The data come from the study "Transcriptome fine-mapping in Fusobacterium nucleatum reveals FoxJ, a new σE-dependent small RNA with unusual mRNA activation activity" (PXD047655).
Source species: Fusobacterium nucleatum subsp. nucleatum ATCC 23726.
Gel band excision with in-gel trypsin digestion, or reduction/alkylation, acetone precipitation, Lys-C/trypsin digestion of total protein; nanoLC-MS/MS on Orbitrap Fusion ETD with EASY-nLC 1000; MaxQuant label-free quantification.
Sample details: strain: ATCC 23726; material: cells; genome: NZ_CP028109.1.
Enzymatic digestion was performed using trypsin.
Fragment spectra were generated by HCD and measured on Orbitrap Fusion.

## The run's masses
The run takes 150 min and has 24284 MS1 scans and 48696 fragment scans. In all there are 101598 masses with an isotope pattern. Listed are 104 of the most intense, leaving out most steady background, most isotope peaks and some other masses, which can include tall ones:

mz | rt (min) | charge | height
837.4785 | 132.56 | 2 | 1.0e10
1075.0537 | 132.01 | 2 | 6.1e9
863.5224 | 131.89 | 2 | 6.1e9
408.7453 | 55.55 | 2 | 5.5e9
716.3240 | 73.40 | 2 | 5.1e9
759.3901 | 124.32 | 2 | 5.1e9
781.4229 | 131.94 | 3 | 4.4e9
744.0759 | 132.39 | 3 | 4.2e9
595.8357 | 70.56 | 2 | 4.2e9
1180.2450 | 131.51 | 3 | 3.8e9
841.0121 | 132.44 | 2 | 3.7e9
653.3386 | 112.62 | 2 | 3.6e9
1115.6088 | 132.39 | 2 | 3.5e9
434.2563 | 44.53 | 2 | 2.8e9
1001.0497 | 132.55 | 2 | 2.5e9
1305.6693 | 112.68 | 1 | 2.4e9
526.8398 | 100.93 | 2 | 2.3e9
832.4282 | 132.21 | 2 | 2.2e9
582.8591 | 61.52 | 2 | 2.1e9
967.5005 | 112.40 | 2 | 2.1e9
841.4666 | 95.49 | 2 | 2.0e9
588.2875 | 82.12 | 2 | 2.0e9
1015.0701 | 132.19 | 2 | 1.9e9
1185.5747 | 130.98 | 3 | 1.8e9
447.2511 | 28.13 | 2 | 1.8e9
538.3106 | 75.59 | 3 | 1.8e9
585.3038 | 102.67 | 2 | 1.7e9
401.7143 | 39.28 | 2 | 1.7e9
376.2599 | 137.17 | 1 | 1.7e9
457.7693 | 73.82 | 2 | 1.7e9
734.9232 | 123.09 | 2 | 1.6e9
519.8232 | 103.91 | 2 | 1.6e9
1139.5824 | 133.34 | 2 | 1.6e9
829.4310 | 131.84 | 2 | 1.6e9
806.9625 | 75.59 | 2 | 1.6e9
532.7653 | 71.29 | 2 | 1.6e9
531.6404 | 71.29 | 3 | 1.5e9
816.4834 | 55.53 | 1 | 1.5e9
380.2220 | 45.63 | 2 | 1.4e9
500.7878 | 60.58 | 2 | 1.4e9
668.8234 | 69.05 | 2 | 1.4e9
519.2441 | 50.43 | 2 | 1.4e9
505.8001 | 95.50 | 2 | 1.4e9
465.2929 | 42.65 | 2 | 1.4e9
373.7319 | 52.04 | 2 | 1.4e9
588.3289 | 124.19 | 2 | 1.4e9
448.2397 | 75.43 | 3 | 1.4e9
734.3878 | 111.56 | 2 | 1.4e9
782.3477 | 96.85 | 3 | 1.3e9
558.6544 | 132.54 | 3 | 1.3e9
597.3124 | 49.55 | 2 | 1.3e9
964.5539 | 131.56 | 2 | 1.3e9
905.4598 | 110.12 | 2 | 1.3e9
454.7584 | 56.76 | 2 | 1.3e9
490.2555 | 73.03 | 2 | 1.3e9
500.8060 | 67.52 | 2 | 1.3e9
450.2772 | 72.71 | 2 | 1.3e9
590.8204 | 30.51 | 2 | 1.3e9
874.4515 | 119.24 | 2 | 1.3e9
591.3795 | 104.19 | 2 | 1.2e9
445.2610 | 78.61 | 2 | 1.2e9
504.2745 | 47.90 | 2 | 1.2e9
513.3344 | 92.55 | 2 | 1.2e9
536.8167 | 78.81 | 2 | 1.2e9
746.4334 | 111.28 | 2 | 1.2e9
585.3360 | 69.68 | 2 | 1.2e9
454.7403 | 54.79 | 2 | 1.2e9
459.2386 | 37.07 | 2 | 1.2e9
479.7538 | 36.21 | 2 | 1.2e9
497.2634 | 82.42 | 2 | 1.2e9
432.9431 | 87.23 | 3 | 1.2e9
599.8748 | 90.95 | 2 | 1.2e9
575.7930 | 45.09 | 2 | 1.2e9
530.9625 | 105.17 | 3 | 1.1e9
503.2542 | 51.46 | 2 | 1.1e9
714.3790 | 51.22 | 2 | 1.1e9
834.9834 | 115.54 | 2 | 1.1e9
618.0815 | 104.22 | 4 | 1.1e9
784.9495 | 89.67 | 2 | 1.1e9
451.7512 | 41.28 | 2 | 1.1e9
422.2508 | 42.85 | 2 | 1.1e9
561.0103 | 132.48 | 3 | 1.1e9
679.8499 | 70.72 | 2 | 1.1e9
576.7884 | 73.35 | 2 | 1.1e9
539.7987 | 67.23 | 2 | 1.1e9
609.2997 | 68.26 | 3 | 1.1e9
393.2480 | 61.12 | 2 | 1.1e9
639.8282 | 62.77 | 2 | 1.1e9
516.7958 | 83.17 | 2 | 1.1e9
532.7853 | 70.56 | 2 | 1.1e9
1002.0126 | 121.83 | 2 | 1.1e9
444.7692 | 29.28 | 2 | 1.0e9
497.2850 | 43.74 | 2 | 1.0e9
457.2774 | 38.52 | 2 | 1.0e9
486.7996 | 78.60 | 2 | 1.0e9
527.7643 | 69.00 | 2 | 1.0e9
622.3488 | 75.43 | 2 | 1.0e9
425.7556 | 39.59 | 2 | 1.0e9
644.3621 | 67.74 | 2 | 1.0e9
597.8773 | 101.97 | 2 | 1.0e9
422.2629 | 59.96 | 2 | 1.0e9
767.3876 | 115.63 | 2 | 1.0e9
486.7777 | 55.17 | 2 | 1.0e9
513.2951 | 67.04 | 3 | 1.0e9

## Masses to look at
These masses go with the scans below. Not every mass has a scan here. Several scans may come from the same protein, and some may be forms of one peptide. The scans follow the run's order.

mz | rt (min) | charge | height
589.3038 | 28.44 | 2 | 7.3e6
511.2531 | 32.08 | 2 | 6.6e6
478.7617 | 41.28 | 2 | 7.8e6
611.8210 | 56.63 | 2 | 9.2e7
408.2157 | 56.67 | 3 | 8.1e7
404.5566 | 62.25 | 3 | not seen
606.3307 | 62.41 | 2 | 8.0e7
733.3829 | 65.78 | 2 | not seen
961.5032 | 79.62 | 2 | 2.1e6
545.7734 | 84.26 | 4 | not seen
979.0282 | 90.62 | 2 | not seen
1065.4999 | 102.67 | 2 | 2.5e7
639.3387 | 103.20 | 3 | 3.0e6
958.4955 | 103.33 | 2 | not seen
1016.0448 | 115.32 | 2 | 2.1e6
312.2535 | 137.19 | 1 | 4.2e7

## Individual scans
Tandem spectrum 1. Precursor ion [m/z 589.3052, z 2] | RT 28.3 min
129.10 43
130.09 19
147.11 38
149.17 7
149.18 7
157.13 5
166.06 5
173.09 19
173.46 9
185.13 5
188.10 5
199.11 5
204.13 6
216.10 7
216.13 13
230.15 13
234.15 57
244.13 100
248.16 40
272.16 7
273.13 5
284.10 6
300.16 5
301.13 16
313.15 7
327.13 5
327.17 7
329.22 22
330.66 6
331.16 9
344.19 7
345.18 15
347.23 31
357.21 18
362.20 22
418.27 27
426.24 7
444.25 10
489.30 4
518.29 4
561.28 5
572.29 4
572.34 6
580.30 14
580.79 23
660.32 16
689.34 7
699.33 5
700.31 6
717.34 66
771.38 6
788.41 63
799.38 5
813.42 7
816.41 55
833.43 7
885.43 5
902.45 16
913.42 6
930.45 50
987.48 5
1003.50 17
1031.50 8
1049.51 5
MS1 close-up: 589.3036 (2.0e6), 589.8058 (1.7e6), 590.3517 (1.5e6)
Best hit: RAMTEAGVNTK [0.99]
From: Orotidine 5'-phosphate decarboxylase (pyrF, D5RC83)
Annotation:
129.10,y1-H2O
130.09,y1-NH3
147.11,y1
188.10,internal NT-CO
216.10,internal NT
230.15,y2-H2O
248.16,y2
330.66,b6^2
344.19,y3-H2O
345.18,y3-NH3
362.20,y3
444.25,y4-NH3
518.29,y5
580.30,precursor-H2O^2
580.79,precursor-NH3^2
660.32,b6
689.34,a7
699.33,b7-H2O
700.31,b7-NH3
717.34,b7
788.41,a8
799.38,b8-NH3
816.41,b8
902.45,a9
913.42,b9-NH3
930.45,b9
1003.50,a10
1031.50,b10

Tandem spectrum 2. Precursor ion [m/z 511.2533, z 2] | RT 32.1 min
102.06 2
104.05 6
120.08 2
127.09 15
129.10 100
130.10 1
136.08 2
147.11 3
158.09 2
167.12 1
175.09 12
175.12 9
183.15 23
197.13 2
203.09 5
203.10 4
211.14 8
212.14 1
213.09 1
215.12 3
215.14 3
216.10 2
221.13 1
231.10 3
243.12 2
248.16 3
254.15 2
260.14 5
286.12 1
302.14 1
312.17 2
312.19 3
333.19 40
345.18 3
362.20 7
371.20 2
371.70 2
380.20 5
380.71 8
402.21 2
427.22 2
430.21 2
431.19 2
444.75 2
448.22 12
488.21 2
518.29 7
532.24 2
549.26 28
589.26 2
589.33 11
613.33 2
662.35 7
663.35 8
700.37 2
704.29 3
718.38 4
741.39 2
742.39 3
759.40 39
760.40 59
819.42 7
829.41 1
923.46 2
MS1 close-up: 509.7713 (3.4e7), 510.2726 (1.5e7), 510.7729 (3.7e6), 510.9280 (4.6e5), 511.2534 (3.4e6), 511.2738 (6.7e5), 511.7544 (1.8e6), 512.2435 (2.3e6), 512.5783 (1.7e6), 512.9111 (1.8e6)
Against scan 1, this peptide measures about 156.10 Da lighter. Recurring here: scan 1's y1, y2, y3 and y5.
Best hit: AMTEAGVNTK [0.90]
From: Orotidine 5'-phosphate decarboxylase (pyrF, D5RC83)
Annotation:
102.06,imm. E
104.05,imm. M
129.10,y1-H2O
147.11,y1
175.09,a2
203.09,b2
248.16,y2
286.12,b3-H2O
345.18,y3-NH3
362.20,y3
518.29,y5
589.33,y6
700.37,y7-H2O
718.38,y7
819.42,y8

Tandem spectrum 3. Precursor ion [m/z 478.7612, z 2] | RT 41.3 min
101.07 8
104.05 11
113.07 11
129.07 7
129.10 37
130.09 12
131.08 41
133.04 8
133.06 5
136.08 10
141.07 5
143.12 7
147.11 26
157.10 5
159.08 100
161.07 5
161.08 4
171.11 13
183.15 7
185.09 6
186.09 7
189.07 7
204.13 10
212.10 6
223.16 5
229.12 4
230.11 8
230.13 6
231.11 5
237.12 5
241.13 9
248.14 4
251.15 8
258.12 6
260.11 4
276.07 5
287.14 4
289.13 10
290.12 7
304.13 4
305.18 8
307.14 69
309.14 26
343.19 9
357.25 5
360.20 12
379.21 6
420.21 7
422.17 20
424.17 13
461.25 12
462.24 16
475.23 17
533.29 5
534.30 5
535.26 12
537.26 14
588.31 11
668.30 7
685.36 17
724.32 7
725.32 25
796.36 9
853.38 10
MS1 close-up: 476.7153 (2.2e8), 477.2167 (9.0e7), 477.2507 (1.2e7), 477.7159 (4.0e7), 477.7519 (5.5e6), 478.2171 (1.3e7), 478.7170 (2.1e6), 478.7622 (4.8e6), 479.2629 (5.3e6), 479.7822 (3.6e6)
Best hit: VATPIDANR [0.90]
From: Orotidine 5'-phosphate decarboxylase (pyrF, D5RC83)
Annotation:
143.12,a2
171.11,b2
343.19,y6^2
360.20,y3
475.23,y4
588.31,y5
685.36,y6

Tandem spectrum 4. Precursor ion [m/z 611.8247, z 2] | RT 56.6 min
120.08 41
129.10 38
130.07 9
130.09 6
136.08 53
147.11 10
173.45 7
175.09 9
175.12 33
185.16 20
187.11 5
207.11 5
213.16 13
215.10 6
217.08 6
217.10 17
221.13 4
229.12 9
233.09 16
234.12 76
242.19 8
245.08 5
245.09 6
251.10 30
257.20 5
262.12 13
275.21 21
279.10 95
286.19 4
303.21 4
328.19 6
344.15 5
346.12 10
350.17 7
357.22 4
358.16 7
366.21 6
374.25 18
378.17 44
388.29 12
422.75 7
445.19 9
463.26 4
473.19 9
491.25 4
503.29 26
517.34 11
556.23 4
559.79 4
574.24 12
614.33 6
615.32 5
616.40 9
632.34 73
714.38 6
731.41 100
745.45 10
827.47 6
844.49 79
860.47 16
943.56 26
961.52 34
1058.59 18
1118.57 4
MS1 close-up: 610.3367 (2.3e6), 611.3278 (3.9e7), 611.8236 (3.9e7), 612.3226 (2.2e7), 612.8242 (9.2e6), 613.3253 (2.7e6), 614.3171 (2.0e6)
Best hit: NFTDEVEIKK [0.90]
From: Ferredoxin family protein (HMPREF0397_1658, D5REM3)
Annotation:
120.08,imm. F
129.10,y1-H2O
130.09,y1-NH3
147.11,y1
234.12,a2
245.09,b2-NH3
257.20,y2-H2O
262.12,b2
275.21,y2
344.15,internal DEV
346.12,internal TDE
358.16,internal EVE
388.29,y3
445.19,internal TDEV
473.19,internal DEVE
517.34,y4
616.40,y5
745.45,y6
860.47,y7
961.52,y8
Probable second peptide in the scan: YDVLVEEAKR/2 at m/z 611.33, with y1 175.12, b2 279.10, y2 303.21, y3 374.25, b3 378.17, b4 491.25, y4 503.29, y5 632.34, y6 731.41, y7 844.49, y8 943.56, y9 1058.59

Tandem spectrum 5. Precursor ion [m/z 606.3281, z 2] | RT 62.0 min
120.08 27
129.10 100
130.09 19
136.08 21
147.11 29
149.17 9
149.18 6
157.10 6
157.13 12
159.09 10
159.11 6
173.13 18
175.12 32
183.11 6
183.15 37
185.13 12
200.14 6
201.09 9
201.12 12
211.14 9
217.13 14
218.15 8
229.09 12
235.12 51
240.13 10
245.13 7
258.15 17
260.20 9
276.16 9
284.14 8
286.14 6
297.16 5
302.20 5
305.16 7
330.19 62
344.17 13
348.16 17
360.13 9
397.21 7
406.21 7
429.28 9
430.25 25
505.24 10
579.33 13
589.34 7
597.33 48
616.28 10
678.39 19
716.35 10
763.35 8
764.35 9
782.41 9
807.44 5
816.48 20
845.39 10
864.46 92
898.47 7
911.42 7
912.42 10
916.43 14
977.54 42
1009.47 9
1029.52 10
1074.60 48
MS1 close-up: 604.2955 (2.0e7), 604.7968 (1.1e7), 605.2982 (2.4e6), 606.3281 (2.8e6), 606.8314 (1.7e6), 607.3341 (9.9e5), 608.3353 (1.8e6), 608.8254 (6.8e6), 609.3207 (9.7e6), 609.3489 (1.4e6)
Best hit: HPIGEVGVTFR [0.99]
From: Ferredoxin family protein (HMPREF0397_1658, D5REM3)
Annotation:
120.08,imm. F
129.10,internal VG-CO
157.10,internal VG
173.13,internal VT-CO
175.12,y1
183.11,internal VT-H2O
183.15,internal PI-CO
201.12,internal VT
211.14,internal PI
235.12,b2
240.13,internal GVT-H2O
258.15,internal GVT
286.14,internal GEV
305.16,y2-NH3
330.19,b3-H2O
397.21,internal PIGE
406.21,y3-NH3
579.33,y5
597.33,precursor-H2O^2
678.39,y6
807.44,y7
864.46,y8
977.54,y9
1074.60,y10

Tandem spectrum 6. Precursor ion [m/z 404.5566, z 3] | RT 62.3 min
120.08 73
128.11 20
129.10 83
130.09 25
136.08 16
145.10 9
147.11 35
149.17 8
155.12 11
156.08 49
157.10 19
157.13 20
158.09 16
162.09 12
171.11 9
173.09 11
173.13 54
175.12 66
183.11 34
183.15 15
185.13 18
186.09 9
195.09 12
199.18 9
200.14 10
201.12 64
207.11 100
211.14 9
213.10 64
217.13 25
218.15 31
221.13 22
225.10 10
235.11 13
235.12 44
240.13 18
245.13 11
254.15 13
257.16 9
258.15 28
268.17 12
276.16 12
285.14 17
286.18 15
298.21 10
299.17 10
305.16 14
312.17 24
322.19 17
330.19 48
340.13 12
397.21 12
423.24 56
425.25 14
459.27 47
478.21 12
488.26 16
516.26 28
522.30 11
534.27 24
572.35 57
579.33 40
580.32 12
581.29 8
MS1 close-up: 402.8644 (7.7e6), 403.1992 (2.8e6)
The same neutral mass as scan 5, in a different charge state and at about the same time. Shared peaks include that scan's b2, y1 and y5.
Best hit: HPIGEVGVTFR [0.99]
From: Ferredoxin family protein (HMPREF0397_1658, D5REM3)
Annotation:
120.08,imm. F
158.09,y1-NH3
175.12,y1
235.12,b2
240.13,internal GVT-H2O
258.15,internal GVT
268.17,internal PIG
305.16,y2-NH3
322.19,y2
330.19,b3-H2O
397.21,internal PIGE
423.24,y3
516.26,b5-H2O
522.30,y4
534.27,b5
579.33,y5

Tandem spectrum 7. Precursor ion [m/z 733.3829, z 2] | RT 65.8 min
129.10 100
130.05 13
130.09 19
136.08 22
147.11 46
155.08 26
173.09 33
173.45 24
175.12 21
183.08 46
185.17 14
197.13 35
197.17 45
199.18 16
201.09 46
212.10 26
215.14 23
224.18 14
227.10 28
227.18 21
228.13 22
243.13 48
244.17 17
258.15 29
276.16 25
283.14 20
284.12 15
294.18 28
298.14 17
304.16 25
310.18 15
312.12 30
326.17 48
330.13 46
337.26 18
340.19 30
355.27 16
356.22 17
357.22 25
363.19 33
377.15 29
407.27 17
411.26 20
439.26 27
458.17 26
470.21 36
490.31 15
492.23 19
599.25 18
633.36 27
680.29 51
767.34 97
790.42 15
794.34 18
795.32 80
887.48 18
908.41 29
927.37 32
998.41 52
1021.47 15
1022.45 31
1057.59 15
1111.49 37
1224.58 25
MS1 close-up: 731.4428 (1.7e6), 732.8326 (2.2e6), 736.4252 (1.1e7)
Best hit: KLLLAC[+57.0215]PAEC[+57.0215]YK [0.99]
From: Ferredoxin family protein (HMPREF0397_1658, D5REM3)
Annotation:
129.10,y1-H2O
130.09,y1-NH3
136.08,imm. Y
147.11,y1
224.18,b2-H2O
298.14,internal PAE
310.18,y2
337.26,b3-H2O
355.27,b3
458.17,internal C[+57.0215]PAE
470.21,y3
599.25,y4
767.34,y6
927.37,y7
998.41,y8
1111.49,y9
1224.58,y10
Probable second peptide in the scan: EAEININGMESEK/2 at m/z 732.34, with b2 201.09, y2 276.16, b3 330.13, y3 363.19, y4 492.23, y6 680.29, y7 794.34, y9 1021.47

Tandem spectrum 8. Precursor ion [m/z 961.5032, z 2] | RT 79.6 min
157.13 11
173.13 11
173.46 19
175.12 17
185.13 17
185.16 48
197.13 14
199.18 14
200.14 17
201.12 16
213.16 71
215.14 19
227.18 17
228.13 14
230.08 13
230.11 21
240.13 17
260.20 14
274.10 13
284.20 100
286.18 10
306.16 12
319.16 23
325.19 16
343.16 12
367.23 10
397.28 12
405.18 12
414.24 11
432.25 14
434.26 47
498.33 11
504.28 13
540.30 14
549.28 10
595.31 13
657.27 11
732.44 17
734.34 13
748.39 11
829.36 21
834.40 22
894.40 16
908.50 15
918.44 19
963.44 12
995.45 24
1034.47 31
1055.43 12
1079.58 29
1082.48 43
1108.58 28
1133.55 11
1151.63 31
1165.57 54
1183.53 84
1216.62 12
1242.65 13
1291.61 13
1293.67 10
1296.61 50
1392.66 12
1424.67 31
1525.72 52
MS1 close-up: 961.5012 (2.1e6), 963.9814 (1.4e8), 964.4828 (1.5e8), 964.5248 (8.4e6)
Best hit: VIAITQLTSTSEEDMRK [0.99]
From: Orotidine 5'-phosphate decarboxylase (pyrF, D5RC83)
Annotation:
157.13,internal IA-CO
185.13,internal IA
185.16,a2
197.13,internal IT-H2O
213.16,b2
215.14,internal IT
230.11,internal TQ
284.20,b3
286.18,internal AIT
397.28,b4
414.24,internal AITQ
434.26,y3
498.33,b5
549.28,y4
894.40,y7
995.45,y8
1082.48,y9
1183.53,y10
1296.61,y11
1424.67,y12
1525.72,y13

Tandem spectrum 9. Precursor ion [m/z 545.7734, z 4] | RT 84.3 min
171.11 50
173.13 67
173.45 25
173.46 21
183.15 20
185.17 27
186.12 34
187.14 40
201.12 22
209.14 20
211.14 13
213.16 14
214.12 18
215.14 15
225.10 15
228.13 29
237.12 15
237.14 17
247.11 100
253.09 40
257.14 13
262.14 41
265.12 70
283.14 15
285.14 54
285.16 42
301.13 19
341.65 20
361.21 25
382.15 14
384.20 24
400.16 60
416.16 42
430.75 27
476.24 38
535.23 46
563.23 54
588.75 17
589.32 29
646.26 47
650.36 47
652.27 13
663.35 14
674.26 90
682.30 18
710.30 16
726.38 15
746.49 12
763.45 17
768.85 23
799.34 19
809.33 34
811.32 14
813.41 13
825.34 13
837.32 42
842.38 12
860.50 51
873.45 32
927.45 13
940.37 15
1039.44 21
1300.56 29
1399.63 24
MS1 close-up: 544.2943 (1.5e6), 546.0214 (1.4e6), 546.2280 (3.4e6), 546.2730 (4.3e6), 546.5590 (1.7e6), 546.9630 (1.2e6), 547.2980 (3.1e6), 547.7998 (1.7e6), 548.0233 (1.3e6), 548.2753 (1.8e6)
Best hit: LGLNVFHVDEENSHIDVDK [0.99]
From: Ferredoxin family protein (HMPREF0397_1658, D5REM3)
Annotation:
171.11,b2
262.14,y2
361.21,y3
476.24,y4
589.32,y5
726.38,y6
768.85,y13^2
813.41,y7
842.38,y14^2
927.45,y8
1300.56,y11
1399.63,y12

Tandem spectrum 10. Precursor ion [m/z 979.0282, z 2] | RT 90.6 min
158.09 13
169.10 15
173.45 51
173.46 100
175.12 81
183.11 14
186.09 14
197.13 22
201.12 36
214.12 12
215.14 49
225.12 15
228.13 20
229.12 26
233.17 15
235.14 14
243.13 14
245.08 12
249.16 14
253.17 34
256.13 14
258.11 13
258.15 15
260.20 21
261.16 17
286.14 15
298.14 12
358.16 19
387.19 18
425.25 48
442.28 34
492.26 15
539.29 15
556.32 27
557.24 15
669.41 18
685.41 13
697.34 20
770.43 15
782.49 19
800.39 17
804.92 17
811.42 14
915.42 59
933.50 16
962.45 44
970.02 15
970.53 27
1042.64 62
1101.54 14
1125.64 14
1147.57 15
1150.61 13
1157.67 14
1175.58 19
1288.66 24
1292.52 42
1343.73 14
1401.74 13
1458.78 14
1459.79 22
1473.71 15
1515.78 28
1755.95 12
Best hit: IREQSGEDFIIINPGIR [0.99]
From: Orotidine 5'-phosphate decarboxylase (pyrF, D5RC83)
Annotation:
158.09,y1-NH3
175.12,y1
253.17,b2-NH3
425.25,y4-NH3
442.28,y4
539.29,y5-NH3
556.32,y5
669.41,y6
782.49,y7
800.39,b7
915.42,b8
970.02,precursor-H2O^2
970.53,precursor-NH3^2
1042.64,y9
1147.57,a10
1157.67,y10
1175.58,b10
1288.66,b11
1343.73,y12
1401.74,b12
1515.78,b13

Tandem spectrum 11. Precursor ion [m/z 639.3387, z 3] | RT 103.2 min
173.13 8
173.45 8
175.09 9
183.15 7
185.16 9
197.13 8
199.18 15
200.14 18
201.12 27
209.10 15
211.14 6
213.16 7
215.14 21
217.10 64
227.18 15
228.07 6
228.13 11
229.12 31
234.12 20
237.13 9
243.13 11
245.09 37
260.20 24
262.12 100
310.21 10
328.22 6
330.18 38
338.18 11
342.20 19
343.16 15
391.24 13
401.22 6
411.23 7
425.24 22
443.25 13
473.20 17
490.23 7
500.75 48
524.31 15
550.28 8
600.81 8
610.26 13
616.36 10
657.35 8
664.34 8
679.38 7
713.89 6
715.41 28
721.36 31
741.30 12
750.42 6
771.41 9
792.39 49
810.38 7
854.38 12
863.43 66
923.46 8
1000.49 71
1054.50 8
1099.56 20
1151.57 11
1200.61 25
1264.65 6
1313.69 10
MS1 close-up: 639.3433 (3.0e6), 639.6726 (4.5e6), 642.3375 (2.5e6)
Best hit: FNIDILTVHAAGGSEMLK [0.99]
From: Orotidine 5'-phosphate decarboxylase (pyrF, D5RC83)
Annotation:
173.13,internal TV-CO
197.13,internal LT-H2O
199.18,internal IL-CO
200.14,internal NI-CO
201.12,internal TV
209.10,internal HA
215.14,internal LT
227.18,internal IL
228.13,internal NI
229.12,internal ID
234.12,a2
237.13,internal VH
245.09,b2-NH3
260.20,y2
262.12,b2
310.21,internal ILT-H2O
328.22,internal ILT
338.18,internal TVH
342.20,internal IDI
343.16,internal NID
391.24,y3
443.25,internal DILT
473.20,b4-NH3
490.23,b4
500.75,y10^2
550.28,y11^2
600.81,y12^2
657.35,y13^2
664.34,y6
713.89,y14^2
721.36,y7
771.41,y15^2
792.39,y8
863.43,y9
1000.49,y10
1099.56,y11
1200.61,y12
1313.69,y13

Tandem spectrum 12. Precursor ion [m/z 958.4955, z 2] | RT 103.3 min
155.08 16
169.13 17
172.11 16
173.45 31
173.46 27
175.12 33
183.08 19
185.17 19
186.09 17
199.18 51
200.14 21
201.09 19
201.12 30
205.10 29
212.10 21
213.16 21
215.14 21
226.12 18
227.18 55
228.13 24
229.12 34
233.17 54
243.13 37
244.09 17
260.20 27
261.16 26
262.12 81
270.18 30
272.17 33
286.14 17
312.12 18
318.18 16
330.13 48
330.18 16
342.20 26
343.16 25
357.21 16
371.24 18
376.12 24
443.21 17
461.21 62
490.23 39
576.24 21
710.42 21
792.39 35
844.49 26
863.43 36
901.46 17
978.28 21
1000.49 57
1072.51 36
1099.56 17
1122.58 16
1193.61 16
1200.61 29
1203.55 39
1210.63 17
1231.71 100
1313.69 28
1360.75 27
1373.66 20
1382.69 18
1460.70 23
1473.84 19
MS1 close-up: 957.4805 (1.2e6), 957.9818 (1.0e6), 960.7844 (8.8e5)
The same neutral mass as scan 11, at another charge and at about the same time. Recurring here: that scan's b4, y2, y8, y9, y10, y11, y12 and y13.
Best hit: FNIDILTVHAAGGSEMLK [0.90]
From: Orotidine 5'-phosphate decarboxylase (pyrF, D5RC83)
Annotation:
260.20,y2
262.12,b2
490.23,b4
792.39,y8
863.43,y9
1000.49,y10
1099.56,y11
1200.61,y12
1313.69,y13
Probable second peptide in the scan: LIVESGLMDC[+57.0215]SPIEVPR/2 at m/z 957.99, with y1 175.12, b2 227.18, y2 272.17, y3 371.24, y6 710.42, y9 1072.51, y10 1203.55, y12 1373.66, y13 1460.70

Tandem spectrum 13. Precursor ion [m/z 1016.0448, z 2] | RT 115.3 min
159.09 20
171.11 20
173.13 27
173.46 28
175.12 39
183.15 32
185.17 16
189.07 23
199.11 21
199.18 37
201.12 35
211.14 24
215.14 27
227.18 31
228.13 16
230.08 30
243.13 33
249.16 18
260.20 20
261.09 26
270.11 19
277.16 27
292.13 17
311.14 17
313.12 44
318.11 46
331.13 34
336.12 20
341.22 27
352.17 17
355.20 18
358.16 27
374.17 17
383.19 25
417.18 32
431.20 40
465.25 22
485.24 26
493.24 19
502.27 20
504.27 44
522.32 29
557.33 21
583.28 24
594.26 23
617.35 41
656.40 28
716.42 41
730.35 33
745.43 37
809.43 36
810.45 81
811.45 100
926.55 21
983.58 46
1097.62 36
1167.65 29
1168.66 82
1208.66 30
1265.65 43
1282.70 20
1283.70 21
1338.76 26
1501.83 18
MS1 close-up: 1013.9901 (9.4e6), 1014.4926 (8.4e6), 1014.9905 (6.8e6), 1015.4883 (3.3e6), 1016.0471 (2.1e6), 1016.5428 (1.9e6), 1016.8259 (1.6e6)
Best hit: VGMELYLQNGPIVIDEIK [0.99]
From: Orotidine 5'-phosphate decarboxylase (pyrF, D5RC83)
Annotation:
260.20,y2
417.18,b4
504.27,y4
617.35,y5
716.42,y6
926.55,y8
983.58,y9
1097.62,y10
1208.66,y11-NH3
1338.76,y12
1501.83,y13

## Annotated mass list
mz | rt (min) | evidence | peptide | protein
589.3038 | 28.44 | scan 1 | RAMTEAGVNTK | pyrF
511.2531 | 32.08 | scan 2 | AMTEAGVNTK | pyrF
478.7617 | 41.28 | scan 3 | VATPIDANR | pyrF
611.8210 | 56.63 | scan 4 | NFTDEVEIKK | Ferredoxin family protein (D5REM3)
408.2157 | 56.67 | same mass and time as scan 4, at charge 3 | NFTDEVEIKK | Ferredoxin family protein (D5REM3)
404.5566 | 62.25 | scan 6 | HPIGEVGVTFR | Ferredoxin family protein (D5REM3)
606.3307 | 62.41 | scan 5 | HPIGEVGVTFR | Ferredoxin family protein (D5REM3)
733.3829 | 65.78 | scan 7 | KLLLAC[+57.0215]PAEC[+57.0215]YK | Ferredoxin family protein (D5REM3)
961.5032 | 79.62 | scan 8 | VIAITQLTSTSEEDMRK | pyrF
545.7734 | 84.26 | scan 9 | LGLNVFHVDEENSHIDVDK | Ferredoxin family protein (D5REM3)
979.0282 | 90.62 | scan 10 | IREQSGEDFIIINPGIR | pyrF
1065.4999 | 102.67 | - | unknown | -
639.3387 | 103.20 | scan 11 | FNIDILTVHAAGGSEMLK | pyrF
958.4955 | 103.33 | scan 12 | FNIDILTVHAAGGSEMLK | pyrF
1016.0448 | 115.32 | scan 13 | VGMELYLQNGPIVIDEIK | pyrF
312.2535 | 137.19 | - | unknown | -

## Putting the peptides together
- Scans 1, 2, 3, 8, 10, 11, 12 and 13: 7 peptides of Orotidine 5'-phosphate decarboxylase (pyrF, D5RC83). These scans cover residues 33-50, 79-96, 100-127, 164-180 and 192-200 of its 237 residues.
- Scans 4, 5, 6, 7 and 9: 4 peptides of Ferredoxin family protein (HMPREF0397_1658, D5REM3). These scans cover residues 10-49 and 82-92 of its 94 residues.